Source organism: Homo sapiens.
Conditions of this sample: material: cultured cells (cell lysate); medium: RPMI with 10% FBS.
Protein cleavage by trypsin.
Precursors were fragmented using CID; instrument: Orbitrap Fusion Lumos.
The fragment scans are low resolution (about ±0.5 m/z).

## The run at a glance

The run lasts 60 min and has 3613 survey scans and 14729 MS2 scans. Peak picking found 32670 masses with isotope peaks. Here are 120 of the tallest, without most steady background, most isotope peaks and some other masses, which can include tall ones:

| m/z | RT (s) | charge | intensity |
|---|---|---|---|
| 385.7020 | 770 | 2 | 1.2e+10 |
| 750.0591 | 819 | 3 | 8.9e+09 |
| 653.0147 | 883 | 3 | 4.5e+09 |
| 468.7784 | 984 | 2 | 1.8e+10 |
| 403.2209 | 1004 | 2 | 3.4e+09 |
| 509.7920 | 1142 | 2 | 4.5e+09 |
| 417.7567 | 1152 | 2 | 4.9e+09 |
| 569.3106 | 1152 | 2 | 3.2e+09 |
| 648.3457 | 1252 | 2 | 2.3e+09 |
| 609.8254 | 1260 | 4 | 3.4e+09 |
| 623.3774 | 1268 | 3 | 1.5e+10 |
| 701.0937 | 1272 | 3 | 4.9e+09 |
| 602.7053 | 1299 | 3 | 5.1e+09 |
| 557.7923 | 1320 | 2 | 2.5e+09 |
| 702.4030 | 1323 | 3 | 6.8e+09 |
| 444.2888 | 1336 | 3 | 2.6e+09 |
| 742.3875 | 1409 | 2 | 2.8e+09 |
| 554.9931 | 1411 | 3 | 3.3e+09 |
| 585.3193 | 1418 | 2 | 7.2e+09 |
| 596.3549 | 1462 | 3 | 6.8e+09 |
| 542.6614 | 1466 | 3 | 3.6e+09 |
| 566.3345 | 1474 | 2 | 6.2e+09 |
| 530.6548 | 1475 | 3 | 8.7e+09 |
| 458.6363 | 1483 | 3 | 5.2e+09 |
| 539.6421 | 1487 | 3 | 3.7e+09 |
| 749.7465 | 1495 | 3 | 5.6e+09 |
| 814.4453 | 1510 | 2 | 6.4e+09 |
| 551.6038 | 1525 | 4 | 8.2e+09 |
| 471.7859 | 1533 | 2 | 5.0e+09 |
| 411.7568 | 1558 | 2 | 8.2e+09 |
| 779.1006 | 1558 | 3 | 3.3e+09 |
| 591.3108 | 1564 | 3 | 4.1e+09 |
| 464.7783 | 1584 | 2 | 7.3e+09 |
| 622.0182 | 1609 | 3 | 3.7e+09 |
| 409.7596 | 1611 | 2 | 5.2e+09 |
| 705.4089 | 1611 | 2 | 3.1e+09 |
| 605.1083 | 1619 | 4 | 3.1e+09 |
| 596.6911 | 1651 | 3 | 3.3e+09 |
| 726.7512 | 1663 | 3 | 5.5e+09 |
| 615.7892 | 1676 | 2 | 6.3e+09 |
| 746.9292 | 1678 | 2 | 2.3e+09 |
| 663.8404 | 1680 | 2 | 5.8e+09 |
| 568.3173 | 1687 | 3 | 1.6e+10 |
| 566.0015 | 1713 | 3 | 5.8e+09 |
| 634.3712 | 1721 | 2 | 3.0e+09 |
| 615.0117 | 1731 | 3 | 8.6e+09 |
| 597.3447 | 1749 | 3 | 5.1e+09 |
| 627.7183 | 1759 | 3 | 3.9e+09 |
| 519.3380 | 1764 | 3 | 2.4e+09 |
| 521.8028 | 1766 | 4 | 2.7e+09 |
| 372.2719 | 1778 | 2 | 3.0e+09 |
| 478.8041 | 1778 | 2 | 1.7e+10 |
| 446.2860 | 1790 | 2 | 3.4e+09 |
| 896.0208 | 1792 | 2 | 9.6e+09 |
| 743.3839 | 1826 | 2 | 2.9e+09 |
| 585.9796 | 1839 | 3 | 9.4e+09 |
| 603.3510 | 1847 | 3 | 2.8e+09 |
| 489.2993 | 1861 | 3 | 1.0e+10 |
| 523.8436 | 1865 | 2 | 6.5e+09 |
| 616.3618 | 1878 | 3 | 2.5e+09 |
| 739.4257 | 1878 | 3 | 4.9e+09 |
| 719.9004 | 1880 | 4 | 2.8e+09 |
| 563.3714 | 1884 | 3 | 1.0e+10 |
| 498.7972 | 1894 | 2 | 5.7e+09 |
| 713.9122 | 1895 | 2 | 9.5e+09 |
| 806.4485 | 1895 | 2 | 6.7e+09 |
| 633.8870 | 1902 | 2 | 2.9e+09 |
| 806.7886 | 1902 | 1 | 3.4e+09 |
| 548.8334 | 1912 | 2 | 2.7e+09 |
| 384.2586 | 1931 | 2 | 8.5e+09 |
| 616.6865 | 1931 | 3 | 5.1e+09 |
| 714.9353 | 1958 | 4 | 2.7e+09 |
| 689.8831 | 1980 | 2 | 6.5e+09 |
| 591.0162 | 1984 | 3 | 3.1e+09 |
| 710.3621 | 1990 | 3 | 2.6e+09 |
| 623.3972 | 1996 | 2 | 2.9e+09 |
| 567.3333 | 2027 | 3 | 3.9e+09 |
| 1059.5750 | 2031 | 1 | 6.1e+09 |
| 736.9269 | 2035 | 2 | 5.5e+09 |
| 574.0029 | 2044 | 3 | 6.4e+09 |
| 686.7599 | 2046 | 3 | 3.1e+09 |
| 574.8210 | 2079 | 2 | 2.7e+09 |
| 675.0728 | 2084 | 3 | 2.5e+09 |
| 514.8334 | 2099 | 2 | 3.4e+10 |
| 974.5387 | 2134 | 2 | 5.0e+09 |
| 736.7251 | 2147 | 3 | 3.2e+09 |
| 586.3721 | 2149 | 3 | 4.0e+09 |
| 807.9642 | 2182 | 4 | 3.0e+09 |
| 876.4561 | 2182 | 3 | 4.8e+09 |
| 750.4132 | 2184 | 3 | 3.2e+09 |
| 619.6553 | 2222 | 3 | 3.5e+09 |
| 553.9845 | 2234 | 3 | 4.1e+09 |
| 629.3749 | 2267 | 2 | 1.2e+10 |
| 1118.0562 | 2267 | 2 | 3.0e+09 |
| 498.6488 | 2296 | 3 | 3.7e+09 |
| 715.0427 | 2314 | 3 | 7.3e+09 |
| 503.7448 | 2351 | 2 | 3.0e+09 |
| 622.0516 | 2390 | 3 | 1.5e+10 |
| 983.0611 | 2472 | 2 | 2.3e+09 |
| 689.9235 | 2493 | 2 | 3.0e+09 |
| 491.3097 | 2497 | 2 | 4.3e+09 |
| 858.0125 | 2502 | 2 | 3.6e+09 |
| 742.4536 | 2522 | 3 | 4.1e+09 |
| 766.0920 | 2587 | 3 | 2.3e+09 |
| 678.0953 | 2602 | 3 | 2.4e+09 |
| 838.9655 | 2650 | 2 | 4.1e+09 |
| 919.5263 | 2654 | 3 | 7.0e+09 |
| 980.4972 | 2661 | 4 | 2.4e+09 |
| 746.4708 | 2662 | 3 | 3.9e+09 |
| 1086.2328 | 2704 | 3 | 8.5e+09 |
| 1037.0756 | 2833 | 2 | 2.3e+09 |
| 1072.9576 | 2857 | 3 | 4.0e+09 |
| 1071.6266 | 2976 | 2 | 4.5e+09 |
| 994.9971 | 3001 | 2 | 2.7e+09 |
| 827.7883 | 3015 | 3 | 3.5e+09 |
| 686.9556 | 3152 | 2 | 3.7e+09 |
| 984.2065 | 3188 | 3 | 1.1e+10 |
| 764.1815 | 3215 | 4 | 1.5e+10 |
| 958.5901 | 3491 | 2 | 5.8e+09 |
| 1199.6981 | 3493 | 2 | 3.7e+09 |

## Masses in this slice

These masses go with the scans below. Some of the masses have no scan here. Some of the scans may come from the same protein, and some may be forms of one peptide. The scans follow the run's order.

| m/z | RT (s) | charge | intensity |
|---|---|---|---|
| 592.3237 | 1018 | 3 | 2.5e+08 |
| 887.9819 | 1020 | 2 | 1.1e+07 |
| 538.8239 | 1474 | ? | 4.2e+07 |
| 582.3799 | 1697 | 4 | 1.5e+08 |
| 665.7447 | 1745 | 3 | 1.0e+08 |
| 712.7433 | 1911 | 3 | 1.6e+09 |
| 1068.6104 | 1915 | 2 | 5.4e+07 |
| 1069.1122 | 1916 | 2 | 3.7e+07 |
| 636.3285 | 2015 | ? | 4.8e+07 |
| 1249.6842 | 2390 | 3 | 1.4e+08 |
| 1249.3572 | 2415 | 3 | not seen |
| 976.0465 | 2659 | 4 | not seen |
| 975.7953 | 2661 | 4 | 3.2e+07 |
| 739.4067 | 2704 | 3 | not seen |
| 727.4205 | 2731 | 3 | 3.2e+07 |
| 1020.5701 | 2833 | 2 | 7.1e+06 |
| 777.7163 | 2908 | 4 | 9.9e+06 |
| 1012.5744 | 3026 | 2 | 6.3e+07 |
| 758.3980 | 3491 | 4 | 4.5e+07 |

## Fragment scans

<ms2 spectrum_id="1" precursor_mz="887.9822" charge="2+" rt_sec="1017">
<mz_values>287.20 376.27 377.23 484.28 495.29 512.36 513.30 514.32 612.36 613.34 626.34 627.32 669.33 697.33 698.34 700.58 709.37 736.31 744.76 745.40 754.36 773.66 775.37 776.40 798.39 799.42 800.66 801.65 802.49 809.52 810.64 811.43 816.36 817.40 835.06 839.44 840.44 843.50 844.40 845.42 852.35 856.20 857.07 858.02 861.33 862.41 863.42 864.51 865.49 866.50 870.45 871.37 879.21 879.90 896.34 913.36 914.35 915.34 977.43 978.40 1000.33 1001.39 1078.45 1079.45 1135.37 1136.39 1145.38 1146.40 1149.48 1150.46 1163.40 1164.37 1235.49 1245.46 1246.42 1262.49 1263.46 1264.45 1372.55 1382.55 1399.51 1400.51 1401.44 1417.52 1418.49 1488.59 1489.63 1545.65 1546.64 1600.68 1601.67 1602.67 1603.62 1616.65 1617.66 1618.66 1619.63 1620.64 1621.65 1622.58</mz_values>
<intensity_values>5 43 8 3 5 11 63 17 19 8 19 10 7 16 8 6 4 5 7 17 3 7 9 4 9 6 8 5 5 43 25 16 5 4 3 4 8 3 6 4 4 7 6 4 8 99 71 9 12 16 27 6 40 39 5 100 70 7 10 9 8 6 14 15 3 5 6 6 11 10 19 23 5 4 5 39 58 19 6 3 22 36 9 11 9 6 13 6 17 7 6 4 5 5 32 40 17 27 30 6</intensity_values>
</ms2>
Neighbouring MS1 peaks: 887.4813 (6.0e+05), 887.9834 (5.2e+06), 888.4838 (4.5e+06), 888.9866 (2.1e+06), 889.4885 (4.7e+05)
Peak labels: {"y1 +K[TMT6plex]": 376.27, "y2 +H": 513.30, "y3 +V": 612.36, "y4 +Y": 775.37, "y5 +S": 862.41, "y6 +D": 977.43, "y7 +T": 1078.45, "y8 +A": 1149.48, "y9 +N": 1263.46, "y11 +PQ": 1488.59, "y11^2+": 744.76, "b1 +[TMT6plex]-G": 287.20, "b3 +PQ": 512.36, "b4 +N": 626.34, "b5 +A": 697.33, "b6 +T": 798.39, "b7 +D": 913.36, "b8 +S": 1000.33, "b9 +Y": 1163.40, "b10 +V": 1262.49, "b11 +H": 1399.51, "y5-H2O": 844.40, "b7-NH3": 896.34, "b9-H2O": 1145.38, "b9-NH3": 1146.40, "b11-NH3": 1382.55, "a3": 484.28, "a5": 669.33, "precursor-H2O^2+": 879.21, "precursor-NH3^2+": 879.90, "y1 isotope": 377.23, "y2 isotope": 514.32, "y3 isotope": 613.34, "b4 isotope": 627.32, "b5 isotope": 698.34, "y4 isotope": 776.40, "b6 isotope": 799.42, "b7 isotope": 914.35, "b8 isotope": 1001.39, "y8 isotope": 1150.46, "y9 isotope": 1264.45}
Leading candidate: [TMT6plex]-GPQNATDSYVHK[TMT6plex], probability 0.99
From: Pleiotropic regulator 1 (PLRG1, O43660)

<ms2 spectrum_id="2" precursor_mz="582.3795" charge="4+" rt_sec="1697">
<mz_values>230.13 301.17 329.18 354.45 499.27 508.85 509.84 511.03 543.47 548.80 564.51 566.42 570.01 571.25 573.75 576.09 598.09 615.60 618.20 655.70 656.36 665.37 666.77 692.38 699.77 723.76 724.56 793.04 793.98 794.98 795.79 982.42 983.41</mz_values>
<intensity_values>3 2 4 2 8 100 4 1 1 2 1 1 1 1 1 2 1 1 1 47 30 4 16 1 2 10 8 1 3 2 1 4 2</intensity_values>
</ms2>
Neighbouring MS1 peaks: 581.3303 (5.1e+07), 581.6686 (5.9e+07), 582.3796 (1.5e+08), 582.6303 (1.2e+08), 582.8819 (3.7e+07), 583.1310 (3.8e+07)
Peak labels: {"y5^2+": 508.85, "y8^2+ +VVD": 665.37, "y12^3+": 666.77, "b1 +[TMT6plex]-V": 329.18, "b5^2+": 499.27, "b8^2+ +VVD": 655.70}
Leading candidate: [TMT6plex]-VPVK[TMT6plex]DVVDPSK[TMT6plex]VK[TMT6plex], probability 0.99
From: Filamin-B (FLNB, O75369)

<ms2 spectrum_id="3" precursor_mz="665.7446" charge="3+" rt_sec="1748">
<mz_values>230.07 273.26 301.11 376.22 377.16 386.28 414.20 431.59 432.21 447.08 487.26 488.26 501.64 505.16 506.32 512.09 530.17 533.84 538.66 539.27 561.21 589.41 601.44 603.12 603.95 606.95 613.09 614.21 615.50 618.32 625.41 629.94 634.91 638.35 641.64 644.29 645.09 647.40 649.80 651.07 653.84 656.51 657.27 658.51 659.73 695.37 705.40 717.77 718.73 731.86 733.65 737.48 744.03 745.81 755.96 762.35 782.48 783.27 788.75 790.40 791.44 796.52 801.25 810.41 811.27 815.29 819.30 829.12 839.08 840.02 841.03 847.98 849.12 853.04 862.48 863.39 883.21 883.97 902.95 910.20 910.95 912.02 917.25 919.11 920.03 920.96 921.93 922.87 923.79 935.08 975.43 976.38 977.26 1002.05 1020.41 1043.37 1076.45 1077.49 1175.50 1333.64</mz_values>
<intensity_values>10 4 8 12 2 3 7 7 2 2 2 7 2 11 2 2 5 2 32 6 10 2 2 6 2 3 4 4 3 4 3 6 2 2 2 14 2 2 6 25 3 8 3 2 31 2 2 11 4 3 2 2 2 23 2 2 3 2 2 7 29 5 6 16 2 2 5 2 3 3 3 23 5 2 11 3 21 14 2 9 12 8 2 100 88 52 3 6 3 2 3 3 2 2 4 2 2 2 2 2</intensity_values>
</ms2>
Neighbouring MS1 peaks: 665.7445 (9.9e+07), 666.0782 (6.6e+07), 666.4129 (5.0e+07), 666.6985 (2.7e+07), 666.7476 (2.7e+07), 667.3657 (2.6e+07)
Peak labels: {"y1 +K[TMT6plex]": 376.22, "y2 +E": 505.16, "y3 +K[TMT6plex]": 862.48, "y5^2+ +TI": 538.66, "y7 +QE": 1333.64, "y8^2+ +T": 717.77, "y9^2+ +F": 791.44, "y10^2+ +I": 847.98, "b1 +[TMT6plex]-A": 301.11, "b2 +I": 414.20, "b3 +F": 561.21, "b5 +TQ": 790.40, "b7 +ET": 1020.41, "b9^2+ +IK[TMT6plex]": 745.81, "b10^2+ +E": 810.41, "b4-H2O": 644.29, "a2": 386.28, "precursor-H2O^3+": 659.73, "y1 isotope": 377.16, "y2 isotope": 506.32, "y3 isotope": 863.39}
Leading candidate: [TMT6plex]-AIFTQETIK[TMT6plex]EK[TMT6plex], probability 0.99
From: TATA element modulatory factor (TMF1, P82094)

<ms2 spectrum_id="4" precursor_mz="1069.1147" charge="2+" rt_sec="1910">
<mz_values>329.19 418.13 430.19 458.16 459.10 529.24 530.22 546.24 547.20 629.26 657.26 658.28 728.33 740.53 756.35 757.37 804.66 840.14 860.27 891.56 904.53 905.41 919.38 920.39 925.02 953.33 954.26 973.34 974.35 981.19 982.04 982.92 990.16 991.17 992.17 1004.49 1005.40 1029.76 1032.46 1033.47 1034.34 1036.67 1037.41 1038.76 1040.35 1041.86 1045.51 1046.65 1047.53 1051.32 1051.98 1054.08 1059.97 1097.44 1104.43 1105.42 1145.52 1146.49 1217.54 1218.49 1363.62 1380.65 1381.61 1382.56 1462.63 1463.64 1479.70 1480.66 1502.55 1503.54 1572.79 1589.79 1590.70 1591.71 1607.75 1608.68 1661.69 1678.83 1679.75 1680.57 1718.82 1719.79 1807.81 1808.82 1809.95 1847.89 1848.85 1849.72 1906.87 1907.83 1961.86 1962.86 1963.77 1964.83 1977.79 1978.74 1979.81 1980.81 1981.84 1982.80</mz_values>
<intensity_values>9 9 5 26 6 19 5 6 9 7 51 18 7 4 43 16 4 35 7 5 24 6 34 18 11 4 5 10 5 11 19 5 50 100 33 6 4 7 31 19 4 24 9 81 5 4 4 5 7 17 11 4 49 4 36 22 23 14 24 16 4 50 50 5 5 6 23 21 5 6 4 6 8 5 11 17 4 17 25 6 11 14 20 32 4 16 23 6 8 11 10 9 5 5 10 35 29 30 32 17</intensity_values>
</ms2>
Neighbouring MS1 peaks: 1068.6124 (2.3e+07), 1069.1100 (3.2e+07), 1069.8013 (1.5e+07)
Peak labels: {"y4": 418.13, "y5 +E": 547.20, "y8 +LSK[TMT6plex]": 1104.43, "y9 +I": 1217.54, "y10 +Y": 1380.65, "y11 +V": 1479.70, "y11^2+": 740.53, "y12 +Q": 1607.75, "y13 +A": 1678.83, "y13^2+": 840.14, "y14 +E": 1807.81, "b1 +[TMT6plex]-V": 329.19, "b2 +E": 458.16, "b3 +A": 529.24, "b4 +Q": 657.26, "b5 +V": 756.35, "b6 +Y": 919.38, "b7 +I": 1032.46, "b8 +L": 1145.52, "b11 +SK[TMT6plex]E": 1718.82, "b12 +E": 1847.89, "b14 +GG": 1961.86, "y10-NH3": 1363.62, "y11-NH3": 1462.63, "y12-NH3": 1590.70, "b10-NH3": 1572.79, "a2": 430.19, "a4": 629.26, "a5": 728.33, "a7": 1004.49, "y6 or y14^2+": 904.53, "precursor-H2O^2+": 1059.97, "b2 isotope": 459.10, "b3 isotope": 530.22, "b4 isotope": 658.28, "b5 isotope": 757.37, "b6 isotope": 920.39, "b7 isotope": 1033.47, "y8 isotope": 1105.42, "b8 isotope": 1146.49, "y9 isotope": 1218.49, "y10 isotope": 1381.61, "y11-NH3 isotope": 1463.64, "y11 isotope": 1480.66, "y12-NH3 isotope": 1591.71, "b14 isotope": 1962.86}
Leading candidate: [TMT6plex]-VEAQVYILSK[TMT6plex]EEGGR selected as M+1, probability 0.99
From: Elongation factor Tu, mitochondrial (TUFM, P49411)

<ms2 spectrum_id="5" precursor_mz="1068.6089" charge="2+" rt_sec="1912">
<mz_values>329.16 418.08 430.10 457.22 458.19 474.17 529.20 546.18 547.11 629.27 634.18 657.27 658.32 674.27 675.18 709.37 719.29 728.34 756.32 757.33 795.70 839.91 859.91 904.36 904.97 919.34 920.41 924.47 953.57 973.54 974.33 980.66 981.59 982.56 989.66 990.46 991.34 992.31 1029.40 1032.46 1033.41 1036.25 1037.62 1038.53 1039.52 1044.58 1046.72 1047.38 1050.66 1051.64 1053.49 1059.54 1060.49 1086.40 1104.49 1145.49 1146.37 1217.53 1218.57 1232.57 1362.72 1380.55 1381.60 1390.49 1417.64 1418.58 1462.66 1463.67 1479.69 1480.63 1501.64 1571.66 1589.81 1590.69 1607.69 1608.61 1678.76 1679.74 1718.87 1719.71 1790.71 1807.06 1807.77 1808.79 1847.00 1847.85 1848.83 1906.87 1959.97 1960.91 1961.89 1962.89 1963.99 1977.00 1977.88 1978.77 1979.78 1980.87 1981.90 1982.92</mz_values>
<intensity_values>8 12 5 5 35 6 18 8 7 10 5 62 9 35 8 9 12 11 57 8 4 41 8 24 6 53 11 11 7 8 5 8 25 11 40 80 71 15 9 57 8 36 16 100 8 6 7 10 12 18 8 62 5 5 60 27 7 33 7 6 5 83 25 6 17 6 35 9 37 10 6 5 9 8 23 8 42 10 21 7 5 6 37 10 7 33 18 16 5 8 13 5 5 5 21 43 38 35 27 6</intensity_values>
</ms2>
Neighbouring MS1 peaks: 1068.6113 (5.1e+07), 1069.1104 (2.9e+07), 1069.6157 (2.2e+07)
Peak labels: {"y4": 418.08, "y5 +E": 547.11, "y6 +K[TMT6plex]": 904.36, "y7 +S": 991.34, "y8 +L": 1104.49, "y9 +I": 1217.53, "y10 +Y": 1380.55, "y11 +V": 1479.69, "y12 +Q": 1607.69, "y13 +A": 1678.76, "y13^2+": 839.91, "y14 +E": 1807.77, "b1 +[TMT6plex]-V": 329.16, "b2 +E": 458.19, "b3 +A": 529.20, "b4 +Q": 657.27, "b5 +V": 756.32, "b6 +Y": 919.34, "b7 +I": 1032.46, "b8 +L": 1145.49, "b9 +S": 1232.57, "b10 +K[TMT6plex]": 1589.81, "b11 +E": 1718.87, "b11^2+": 859.91, "b12 +E": 1847.85, "b12^2+": 924.47, "b14 +GG": 1961.89, "b14^2+": 981.59, "y8-H2O": 1086.40, "y10-H2O": 1362.72, "y11-NH3": 1462.66, "y14-NH3": 1790.71, "b10-H2O": 1571.66, "a2": 430.10, "a4": 629.27, "a5": 728.34, "precursor-H2O^2+": 1059.54, "b4 isotope": 658.32, "b5 isotope": 757.33, "b6 isotope": 920.41, "y7 isotope": 992.31, "b7 isotope": 1033.41, "b8 isotope": 1146.37, "y9 isotope": 1218.57, "y10 isotope": 1381.60, "y11-NH3 isotope": 1463.67, "y11 isotope": 1480.63, "y12 isotope": 1608.61, "y13 isotope": 1679.74, "b11 isotope": 1719.71, "y14 isotope": 1808.79, "b12 isotope": 1848.83, "b14 isotope": 1962.89}
Leading candidate: [TMT6plex]-VEAQVYILSK[TMT6plex]EEGGR, probability 0.99
From: Elongation factor Tu, mitochondrial (TUFM, P49411)

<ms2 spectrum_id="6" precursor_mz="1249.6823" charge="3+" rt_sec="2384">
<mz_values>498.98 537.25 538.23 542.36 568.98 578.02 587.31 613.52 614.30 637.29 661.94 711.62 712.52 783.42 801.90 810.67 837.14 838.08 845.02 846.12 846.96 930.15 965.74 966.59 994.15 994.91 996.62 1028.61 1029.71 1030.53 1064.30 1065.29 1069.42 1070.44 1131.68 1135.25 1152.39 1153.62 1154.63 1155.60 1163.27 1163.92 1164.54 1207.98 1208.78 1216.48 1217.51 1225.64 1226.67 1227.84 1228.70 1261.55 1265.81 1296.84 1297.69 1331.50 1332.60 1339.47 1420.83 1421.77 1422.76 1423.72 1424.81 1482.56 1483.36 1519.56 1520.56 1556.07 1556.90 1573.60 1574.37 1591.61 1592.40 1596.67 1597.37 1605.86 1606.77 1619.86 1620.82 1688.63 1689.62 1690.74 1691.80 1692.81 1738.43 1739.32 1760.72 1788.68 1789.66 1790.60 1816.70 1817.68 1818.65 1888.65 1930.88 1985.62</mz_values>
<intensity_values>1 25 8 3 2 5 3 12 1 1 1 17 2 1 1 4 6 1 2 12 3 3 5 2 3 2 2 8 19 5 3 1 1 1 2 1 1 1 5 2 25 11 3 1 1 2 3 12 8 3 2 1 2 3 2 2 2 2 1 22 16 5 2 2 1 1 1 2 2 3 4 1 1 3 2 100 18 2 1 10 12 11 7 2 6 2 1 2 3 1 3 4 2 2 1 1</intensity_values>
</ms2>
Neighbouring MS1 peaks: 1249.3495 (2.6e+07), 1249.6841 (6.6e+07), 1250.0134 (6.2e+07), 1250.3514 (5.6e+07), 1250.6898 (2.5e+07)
Peak labels: {"y5": 537.25, "y11": 1217.51, "y15": 1689.62, "y17 +GA": 1817.68, "y21^2+": 1064.30, "y23^2+ +PT": 1163.27, "b1 +[TMT6plex]-K[TMT6plex]": 587.31, "b6": 996.62, "b7^2+ +S": 542.36, "b8 +A": 1154.63, "b9 +A": 1225.64, "b9^2+": 613.52, "b11 +PV": 1421.77, "b11^2+": 711.62, "b14^2+ +PTA": 846.12, "b16^2+ +PA": 930.15, "b17^2+ +A": 965.74, "b18^2+ +G": 994.15, "b19^2+ +A": 1029.71, "b27^2+": 1482.56, "b28^2+ +F": 1556.07, "b29^2+ +V": 1605.86, "b32^2+ +PPA": 1738.43, "y5 isotope": 538.23, "b8 isotope": 1155.60, "b9 isotope": 1226.67, "b11 isotope": 1422.76, "y15 isotope": 1690.74, "y17 isotope": 1818.65}
Leading candidate: [TMT6plex]-K[TMT6plex]PAAGLSAAPVPTAPAAGAPLM[Oxidation]DFGN[Deamidated]DFVPPAPR, probability 0.55; else [TMT6plex]-K[TMT6plex]PAAGLSAAPVPTAPAAGAPLM[Oxidation]DFGNDFVPPAPR selected as M+1, probability 0.25
A deamidated peptide is hard to tell from a heavier isotope of the unmodified one.
From: Reticulon-4 (RTN4, Q9NQC3), if the peptide is right

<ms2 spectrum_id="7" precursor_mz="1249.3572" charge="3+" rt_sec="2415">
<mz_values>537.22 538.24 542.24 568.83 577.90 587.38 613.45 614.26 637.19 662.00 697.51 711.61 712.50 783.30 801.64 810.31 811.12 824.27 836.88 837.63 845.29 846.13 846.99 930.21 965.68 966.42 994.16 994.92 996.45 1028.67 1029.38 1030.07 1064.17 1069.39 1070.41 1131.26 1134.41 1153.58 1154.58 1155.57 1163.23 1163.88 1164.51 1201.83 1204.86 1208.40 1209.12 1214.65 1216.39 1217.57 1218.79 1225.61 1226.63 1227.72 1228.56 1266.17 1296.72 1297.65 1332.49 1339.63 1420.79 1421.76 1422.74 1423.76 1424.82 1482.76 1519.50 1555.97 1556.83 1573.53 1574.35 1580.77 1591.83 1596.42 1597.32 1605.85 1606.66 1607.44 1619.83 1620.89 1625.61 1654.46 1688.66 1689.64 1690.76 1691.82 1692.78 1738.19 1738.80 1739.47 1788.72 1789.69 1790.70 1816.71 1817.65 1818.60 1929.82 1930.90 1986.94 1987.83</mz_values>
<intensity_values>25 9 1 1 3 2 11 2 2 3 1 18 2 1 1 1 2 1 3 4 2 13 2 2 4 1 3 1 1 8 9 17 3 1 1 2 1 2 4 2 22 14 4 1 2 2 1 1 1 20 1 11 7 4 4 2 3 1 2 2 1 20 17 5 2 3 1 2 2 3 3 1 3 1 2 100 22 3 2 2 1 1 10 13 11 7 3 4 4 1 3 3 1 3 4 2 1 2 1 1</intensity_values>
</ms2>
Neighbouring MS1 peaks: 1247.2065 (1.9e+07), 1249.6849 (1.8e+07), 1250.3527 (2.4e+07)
Peak labels: {"y5": 537.22, "y15": 1688.66, "y17 +GA": 1816.71, "y20^2+ +PAA": 1028.67, "y21^2+ +A": 1064.17, "y23^2+ +PT": 1163.23, "y26^2+ +APV": 1296.72, "b8": 1154.58, "b8^2+": 577.90, "b9 +A": 1225.61, "b9^2+": 613.45, "b10^2+ +P": 662.00, "b11 +V": 1421.76, "b11^2+": 711.61, "b14^2+ +PTA": 846.13, "b17^2+ +PAA": 965.68, "b18^2+ +G": 994.16, "b19^2+ +A": 1030.07, "b24^2+": 1339.63, "b29^2+": 1605.85, "y14-H2O": 1573.53, "a13": 1591.83, "y5 isotope": 538.24, "b8 isotope": 1155.57, "b9 isotope": 1226.63, "b11 isotope": 1422.74, "y14-H2O isotope": 1574.35}
Leading candidate: [TMT6plex]-K[TMT6plex]PAAGLSAAPVPTAPAAGAPLM[Oxidation]DFGNDFVPPAPR, probability 0.90
From: Reticulon-4 (RTN4, Q9NQC3)

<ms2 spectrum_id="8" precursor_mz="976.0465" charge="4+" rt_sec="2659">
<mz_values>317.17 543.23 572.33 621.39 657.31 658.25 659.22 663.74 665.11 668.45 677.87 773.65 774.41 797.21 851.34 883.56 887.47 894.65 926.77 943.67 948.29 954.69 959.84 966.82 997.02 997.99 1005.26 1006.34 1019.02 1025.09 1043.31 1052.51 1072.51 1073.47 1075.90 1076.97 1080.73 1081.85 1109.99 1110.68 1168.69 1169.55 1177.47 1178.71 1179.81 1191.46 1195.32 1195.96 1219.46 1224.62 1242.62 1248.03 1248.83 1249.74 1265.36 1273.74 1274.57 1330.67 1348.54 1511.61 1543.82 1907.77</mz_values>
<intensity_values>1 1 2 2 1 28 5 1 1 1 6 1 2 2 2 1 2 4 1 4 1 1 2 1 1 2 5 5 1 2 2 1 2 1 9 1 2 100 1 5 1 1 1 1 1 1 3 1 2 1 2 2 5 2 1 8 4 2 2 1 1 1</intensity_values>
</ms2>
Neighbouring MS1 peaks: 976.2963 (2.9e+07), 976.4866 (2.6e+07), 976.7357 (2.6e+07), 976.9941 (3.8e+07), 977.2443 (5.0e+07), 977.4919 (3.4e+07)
Peak labels: {"y21^2+": 1273.74, "y23^3+ +K[TMT6plex]L": 1006.34, "y25^3+ +PE": 1081.85, "b4": 658.25, "b8^2+": 677.87, "b18^3+": 894.65, "b19^3+ +F": 943.67, "b21^3+ +GQ": 1005.26, "y25-H2O^3+ or y25-NH3^3+": 1075.90, "b4 isotope": 659.22}
Leading candidate: [TMT6plex]-SPEDPEK[TMT6plex]LPIAK[TMT6plex]PNNAYEFGQIINALSTR selected as M+1, probability 0.98
From: Sperm-associated antigen 1 (SPAG1, Q07617)

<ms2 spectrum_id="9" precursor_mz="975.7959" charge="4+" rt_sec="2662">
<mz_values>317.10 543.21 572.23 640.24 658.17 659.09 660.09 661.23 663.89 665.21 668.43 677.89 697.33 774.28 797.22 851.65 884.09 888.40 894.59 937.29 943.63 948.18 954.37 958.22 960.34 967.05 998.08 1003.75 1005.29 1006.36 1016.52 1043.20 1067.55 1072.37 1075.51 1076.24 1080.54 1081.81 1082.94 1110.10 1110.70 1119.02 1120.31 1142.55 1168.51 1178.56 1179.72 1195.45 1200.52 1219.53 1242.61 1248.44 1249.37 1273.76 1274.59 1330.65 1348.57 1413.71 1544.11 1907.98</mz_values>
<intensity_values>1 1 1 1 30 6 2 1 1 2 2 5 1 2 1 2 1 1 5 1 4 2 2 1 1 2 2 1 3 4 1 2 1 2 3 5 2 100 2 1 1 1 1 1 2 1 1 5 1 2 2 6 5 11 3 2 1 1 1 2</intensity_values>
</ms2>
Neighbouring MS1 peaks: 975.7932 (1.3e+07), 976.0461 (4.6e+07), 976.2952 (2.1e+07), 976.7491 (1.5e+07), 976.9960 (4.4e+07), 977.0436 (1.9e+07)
Peak labels: {"y17^2+": 954.37, "y21^2+": 1273.76, "y23^3+ +K[TMT6plex]L": 1006.36, "y25^3+ +PE": 1081.81, "b4": 658.17, "b8^2+": 677.89, "b17^3+": 851.65, "b18^3+ +E": 894.59, "b19^3+ +F": 943.63, "b21^3+ +GQ": 1005.29, "b4 isotope": 659.09}
Leading candidate: [TMT6plex]-SPEDPEK[TMT6plex]LPIAK[TMT6plex]PNNAYEFGQIINALSTR, probability 0.99
From: Sperm-associated antigen 1 (SPAG1, Q07617)

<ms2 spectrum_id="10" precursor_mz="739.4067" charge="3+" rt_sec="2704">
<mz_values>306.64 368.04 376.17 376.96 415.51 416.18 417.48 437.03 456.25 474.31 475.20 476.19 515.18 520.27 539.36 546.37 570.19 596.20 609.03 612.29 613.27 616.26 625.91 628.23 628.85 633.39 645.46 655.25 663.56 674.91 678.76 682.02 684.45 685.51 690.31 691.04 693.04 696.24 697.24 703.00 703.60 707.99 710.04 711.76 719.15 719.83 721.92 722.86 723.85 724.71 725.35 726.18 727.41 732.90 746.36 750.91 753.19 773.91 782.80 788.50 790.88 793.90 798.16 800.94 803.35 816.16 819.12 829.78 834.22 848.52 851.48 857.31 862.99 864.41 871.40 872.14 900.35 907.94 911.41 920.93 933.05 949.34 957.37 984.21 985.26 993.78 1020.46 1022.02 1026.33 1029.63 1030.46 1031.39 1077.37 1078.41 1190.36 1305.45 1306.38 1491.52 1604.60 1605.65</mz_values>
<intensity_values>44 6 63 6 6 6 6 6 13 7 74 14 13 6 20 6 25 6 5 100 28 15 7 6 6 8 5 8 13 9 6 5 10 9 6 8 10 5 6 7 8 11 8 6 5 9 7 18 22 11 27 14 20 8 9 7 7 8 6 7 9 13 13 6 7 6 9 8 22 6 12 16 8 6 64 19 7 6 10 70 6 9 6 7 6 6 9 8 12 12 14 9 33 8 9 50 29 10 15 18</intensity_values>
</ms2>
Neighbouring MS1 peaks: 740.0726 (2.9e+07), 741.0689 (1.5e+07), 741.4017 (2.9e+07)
Peak labels: {"y1 +K[TMT6plex]": 376.17, "y2 +V": 475.20, "y3 +H": 612.29, "y3^2+": 306.64, "y4 +L": 725.35, "y5 +W": 911.41, "y5^2+": 456.25, "y6 +D": 1026.33, "y7^2+ +I": 570.19, "y11^2+": 800.94, "y12^2+ +T": 851.48, "b1 +[TMT6plex]-W": 416.18, "b2 +V": 515.18, "b3 +T": 616.26, "b5 +SM": 834.22, "b7 +NE": 1077.37, "b7^2+": 539.36, "b8 +I": 1190.36, "b9 +D": 1305.45, "b10 +W": 1491.52, "b10^2+": 746.36, "b11 +L": 1604.60, "b12^2+ +H": 871.40, "b13^2+ +V": 920.93, "b11-H2O^2+": 793.90, "y2 isotope": 476.19, "y3 isotope": 613.27, "y4 isotope": 726.18, "b7 isotope": 1078.41, "b9 isotope": 1306.38, "b11 isotope": 1605.65}
Leading candidate: [TMT6plex]-WVTSMNEIDWLHVK[TMT6plex], probability 0.99
From: Ubiquitin carboxyl-terminal hydrolase 40 (USP40, Q9NVE5)

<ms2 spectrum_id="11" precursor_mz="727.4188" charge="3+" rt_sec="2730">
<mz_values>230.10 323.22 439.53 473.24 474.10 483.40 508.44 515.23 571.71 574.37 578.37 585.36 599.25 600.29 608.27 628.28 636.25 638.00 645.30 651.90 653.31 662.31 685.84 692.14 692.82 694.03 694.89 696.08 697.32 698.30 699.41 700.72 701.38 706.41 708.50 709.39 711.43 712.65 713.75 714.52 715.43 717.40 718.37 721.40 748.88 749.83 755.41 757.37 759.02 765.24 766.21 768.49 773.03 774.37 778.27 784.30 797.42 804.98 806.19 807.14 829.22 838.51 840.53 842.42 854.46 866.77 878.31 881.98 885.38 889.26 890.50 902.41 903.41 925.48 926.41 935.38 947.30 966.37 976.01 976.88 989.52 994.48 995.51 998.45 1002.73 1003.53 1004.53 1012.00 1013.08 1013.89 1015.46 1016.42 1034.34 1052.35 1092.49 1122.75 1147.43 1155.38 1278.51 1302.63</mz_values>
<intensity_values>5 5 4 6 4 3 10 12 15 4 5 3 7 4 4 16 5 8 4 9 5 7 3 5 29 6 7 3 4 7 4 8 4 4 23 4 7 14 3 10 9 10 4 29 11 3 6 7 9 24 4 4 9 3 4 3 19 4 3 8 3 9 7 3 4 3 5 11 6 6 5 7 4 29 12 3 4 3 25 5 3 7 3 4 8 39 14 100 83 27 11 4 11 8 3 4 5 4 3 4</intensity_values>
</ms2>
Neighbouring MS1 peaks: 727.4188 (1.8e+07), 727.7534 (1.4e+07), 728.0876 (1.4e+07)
Peak labels: {"y4": 774.37, "y5 +Q": 902.41, "y6 +L": 1015.46, "y6^2+": 508.44, "y9^2+ +SSI": 651.90, "y10^2+ +I": 708.50, "y11^2+ +E": 773.03, "y12^2+ +M": 838.51, "y13^2+ +S": 881.98, "y14^2+ +S": 925.48, "b4": 636.25, "b5 +E": 765.24, "b6 +I": 878.31, "b14^2+": 1003.53, "precursor-H2O^3+": 721.40, "b5 isotope": 766.21, "y5 isotope": 903.41, "y6 isotope": 1016.42}
Leading candidate: [TMT6plex]-TSSMEISSILQELK[TMT6plex]R, probability 0.99
From: Centrosomal protein of 170 kDa (CEP170, Q5SW79) (or a close relative)

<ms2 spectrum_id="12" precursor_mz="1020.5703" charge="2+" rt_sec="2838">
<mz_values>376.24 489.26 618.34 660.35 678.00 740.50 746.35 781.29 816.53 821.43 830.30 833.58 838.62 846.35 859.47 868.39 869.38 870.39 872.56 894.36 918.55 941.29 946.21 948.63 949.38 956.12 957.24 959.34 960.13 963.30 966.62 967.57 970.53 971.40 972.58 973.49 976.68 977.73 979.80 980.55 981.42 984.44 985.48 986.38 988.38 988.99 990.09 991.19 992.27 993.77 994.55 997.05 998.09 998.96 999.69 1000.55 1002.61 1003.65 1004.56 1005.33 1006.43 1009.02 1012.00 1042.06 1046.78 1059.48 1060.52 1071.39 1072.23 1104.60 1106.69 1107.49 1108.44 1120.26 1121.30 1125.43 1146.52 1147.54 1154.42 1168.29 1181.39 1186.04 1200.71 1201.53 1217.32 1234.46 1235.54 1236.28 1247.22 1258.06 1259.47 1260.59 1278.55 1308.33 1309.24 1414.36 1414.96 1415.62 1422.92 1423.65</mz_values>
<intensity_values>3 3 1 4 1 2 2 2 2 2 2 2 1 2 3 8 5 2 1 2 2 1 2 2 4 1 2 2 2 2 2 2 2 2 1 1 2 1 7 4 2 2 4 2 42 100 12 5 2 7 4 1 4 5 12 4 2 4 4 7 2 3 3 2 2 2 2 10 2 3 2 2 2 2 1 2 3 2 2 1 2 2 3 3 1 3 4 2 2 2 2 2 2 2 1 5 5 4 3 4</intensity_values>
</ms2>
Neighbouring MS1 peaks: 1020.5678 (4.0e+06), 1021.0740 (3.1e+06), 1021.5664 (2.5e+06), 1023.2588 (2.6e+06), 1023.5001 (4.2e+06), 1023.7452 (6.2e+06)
Peak labels: {"y1 +K[TMT6plex]": 376.24, "y2 +L": 489.26, "y5 +LQE": 859.47, "b11": 1422.92}
Leading candidate: [TMT6plex]-TSSM[Oxidation]EISSILQELK[TMT6plex], probability 0.90
From: Centrosomal protein of 170 kDa (CEP170, Q5SW79) (or a close relative)

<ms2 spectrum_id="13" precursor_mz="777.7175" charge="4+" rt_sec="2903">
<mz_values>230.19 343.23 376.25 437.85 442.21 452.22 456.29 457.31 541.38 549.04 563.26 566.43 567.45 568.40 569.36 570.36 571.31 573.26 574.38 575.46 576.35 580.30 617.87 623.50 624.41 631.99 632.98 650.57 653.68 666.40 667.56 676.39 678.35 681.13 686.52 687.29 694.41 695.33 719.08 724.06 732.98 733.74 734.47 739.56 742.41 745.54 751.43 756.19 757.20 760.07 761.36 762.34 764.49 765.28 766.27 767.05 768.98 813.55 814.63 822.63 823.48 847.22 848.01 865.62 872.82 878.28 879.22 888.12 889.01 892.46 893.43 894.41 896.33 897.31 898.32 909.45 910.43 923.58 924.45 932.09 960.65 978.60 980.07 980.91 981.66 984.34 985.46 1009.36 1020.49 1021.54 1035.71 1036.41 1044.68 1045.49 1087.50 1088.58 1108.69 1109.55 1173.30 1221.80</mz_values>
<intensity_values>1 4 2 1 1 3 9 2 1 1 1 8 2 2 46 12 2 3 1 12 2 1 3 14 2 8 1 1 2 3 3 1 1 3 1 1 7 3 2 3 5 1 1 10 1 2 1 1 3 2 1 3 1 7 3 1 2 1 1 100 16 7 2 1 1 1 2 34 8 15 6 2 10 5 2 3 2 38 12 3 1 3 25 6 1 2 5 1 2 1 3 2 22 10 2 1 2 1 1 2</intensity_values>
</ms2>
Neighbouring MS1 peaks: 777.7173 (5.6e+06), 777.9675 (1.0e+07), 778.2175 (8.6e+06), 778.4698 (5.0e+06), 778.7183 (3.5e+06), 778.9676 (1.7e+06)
Peak labels: {"y8^2+": 623.50, "y9^2+ +D": 681.13, "y12^2+ +PGE": 822.63, "y13^2+ +M": 888.12, "y14^2+ +A": 923.58, "y16^2+ +EL": 1044.68, "b8^2+": 575.46, "b9^2+ +L": 631.99, "b11^2+ +AM": 732.98, "b15^2+": 932.09}
Leading candidate: IILPPEK[TMT6plex]ELAMPGEDLK[TMT6plex]FNLILR, probability 0.99
From: Elongation factor Tu, mitochondrial (TUFM, P49411)

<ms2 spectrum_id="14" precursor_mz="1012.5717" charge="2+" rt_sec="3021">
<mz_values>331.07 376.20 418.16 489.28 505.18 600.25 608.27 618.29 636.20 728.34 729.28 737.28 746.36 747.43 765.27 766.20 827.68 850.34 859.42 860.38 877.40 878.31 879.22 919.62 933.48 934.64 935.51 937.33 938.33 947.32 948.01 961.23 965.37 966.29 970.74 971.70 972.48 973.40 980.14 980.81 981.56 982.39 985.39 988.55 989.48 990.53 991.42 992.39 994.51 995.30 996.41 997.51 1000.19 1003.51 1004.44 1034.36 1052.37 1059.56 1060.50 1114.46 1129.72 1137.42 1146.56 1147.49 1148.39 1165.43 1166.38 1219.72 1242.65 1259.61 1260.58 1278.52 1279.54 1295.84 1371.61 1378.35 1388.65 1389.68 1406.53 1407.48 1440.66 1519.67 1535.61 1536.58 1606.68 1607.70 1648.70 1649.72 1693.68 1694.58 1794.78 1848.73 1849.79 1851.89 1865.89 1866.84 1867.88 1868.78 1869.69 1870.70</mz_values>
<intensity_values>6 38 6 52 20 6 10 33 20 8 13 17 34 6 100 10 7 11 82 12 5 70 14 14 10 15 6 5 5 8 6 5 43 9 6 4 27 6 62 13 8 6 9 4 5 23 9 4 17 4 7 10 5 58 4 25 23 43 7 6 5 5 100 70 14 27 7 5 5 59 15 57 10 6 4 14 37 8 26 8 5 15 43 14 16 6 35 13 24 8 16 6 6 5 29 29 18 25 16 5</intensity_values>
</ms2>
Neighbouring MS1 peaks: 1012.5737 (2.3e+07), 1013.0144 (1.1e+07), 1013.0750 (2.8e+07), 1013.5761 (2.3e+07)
Against scan 12, this peptide measures about 16.00 Da lighter. Shared peaks include scan 12's y1, y2 and y5. Shifted by that mass: that scan's b11 to 1406.53.
Peak labels: {"y1 +K[TMT6plex]": 376.20, "y2 +L": 489.28, "y3 +E": 618.29, "y4 +Q": 746.36, "y5 +L": 859.42, "y6 +I": 972.48, "y7 +S": 1059.56, "y8 +S": 1146.56, "y9 +I": 1259.61, "y10 +E": 1388.65, "y11 +M": 1519.67, "y12 +S": 1606.68, "y13 +S": 1693.68, "b1 +[TMT6plex]-T": 331.07, "b2 +S": 418.16, "b3 +S": 505.18, "b4 +M": 636.20, "b5 +E": 765.27, "b6 +I": 878.31, "b7 +S": 965.37, "b8 +S": 1052.37, "b9 +I": 1165.43, "b10 +L": 1278.52, "b11 +Q": 1406.53, "b12 +E": 1535.61, "b13 +L": 1648.70, "y3-H2O": 600.25, "y4-H2O": 728.34, "y4-NH3": 729.28, "y9-NH3": 1242.65, "y10-NH3": 1371.61, "b7-H2O": 947.32, "b8-H2O": 1034.36, "a4": 608.27, "a5": 737.28, "a6": 850.34, "a7": 937.33, "a9": 1137.42, "precursor-H2O^2+": 1003.51, "y4 isotope": 747.43, "b5 isotope": 766.20, "b6 isotope": 879.22, "b7 isotope": 966.29, "y6 isotope": 973.40, "y7 isotope": 1060.50, "y8 isotope": 1147.49, "b9 isotope": 1166.38, "b10 isotope": 1279.54, "b11 isotope": 1407.48, "b12 isotope": 1536.58, "y12 isotope": 1607.70, "b13 isotope": 1649.72, "y13 isotope": 1694.58}
Leading candidate: [TMT6plex]-TSSMEISSILQELK[TMT6plex], probability 0.99
From: Centrosomal protein of 170 kDa (CEP170, Q5SW79) (or a close relative)

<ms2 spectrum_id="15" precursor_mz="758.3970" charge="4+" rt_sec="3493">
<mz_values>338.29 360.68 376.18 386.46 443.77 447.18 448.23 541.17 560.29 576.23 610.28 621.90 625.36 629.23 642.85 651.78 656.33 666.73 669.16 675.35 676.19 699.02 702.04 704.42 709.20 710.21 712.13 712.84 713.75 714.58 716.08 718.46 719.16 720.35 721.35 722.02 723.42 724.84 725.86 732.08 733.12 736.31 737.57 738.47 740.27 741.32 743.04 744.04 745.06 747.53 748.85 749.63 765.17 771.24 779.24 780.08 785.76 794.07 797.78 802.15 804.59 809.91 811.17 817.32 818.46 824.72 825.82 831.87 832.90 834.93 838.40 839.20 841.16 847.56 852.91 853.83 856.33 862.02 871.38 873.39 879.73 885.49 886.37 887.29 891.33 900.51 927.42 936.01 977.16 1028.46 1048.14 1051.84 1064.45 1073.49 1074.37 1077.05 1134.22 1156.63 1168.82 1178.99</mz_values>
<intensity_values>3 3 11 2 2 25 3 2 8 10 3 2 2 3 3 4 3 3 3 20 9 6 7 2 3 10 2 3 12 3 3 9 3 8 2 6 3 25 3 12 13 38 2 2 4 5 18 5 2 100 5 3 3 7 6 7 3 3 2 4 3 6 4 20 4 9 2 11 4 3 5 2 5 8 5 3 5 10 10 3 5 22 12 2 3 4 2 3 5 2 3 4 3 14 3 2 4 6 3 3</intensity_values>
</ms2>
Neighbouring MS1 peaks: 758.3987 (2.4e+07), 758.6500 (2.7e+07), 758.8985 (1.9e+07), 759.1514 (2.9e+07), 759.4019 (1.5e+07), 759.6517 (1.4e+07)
Peak labels: nothing assigned
Leading candidate: unidentified

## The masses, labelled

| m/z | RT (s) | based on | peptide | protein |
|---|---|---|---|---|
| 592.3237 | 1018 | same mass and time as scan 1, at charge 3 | [TMT6plex]-GPQNATDSYVHK[TMT6plex] | PLRG1 |
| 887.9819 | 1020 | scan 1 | [TMT6plex]-GPQNATDSYVHK[TMT6plex] | PLRG1 |
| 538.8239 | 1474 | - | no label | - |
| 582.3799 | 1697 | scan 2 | [TMT6plex]-VPVK[TMT6plex]DVVDPSK[TMT6plex]VK[TMT6plex] | FLNB |
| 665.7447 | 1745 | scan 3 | [TMT6plex]-AIFTQETIK[TMT6plex]EK[TMT6plex] | TMF1 |
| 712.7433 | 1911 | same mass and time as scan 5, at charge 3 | [TMT6plex]-VEAQVYILSK[TMT6plex]EEGGR | TUFM |
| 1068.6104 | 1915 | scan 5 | [TMT6plex]-VEAQVYILSK[TMT6plex]EEGGR | TUFM |
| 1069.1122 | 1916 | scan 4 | [TMT6plex]-VEAQVYILSK[TMT6plex]EEGGR selected as M+1 | TUFM |
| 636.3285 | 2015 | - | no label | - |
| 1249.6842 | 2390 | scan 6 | [TMT6plex]-K[TMT6plex]PAAGLSAAPVPTAPAAGAPLM[Oxidation]DFGN[Deamidated]DFVPPAPR (uncertain) | RTN4, if the peptide is right |
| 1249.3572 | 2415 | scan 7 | [TMT6plex]-K[TMT6plex]PAAGLSAAPVPTAPAAGAPLM[Oxidation]DFGNDFVPPAPR | RTN4 |
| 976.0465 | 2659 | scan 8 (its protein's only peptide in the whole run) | [TMT6plex]-SPEDPEK[TMT6plex]LPIAK[TMT6plex]PNNAYEFGQIINALSTR selected as M+1 | SPAG1 (rests on one peptide) |
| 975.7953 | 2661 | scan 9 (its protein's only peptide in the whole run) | [TMT6plex]-SPEDPEK[TMT6plex]LPIAK[TMT6plex]PNNAYEFGQIINALSTR | SPAG1 (rests on one peptide) |
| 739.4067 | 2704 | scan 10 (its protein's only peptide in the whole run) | [TMT6plex]-WVTSMNEIDWLHVK[TMT6plex] | USP40 (rests on one peptide) |
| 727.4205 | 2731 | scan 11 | [TMT6plex]-TSSMEISSILQELK[TMT6plex]R | CEP170 (or a close relative) |
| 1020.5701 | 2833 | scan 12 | [TMT6plex]-TSSM[Oxidation]EISSILQELK[TMT6plex] | CEP170 (or a close relative) |
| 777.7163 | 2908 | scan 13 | IILPPEK[TMT6plex]ELAMPGEDLK[TMT6plex]FNLILR | TUFM |
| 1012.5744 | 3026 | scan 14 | [TMT6plex]-TSSMEISSILQELK[TMT6plex] | CEP170 (or a close relative) |
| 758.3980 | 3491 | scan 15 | no label | - |

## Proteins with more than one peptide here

- Scans 4, 5 and 13: 2 peptides of Elongation factor Tu, mitochondrial (TUFM, P49411). These scans cover residues 355-369 and 392-414 of its 455 residues.
- Scans 11, 12 and 14: 2 peptides of Centrosomal protein of 170 kDa (CEP170, Q5SW79). These scans cover residues 1468-1482 of its 1584 residues. Each could also come from a close relative.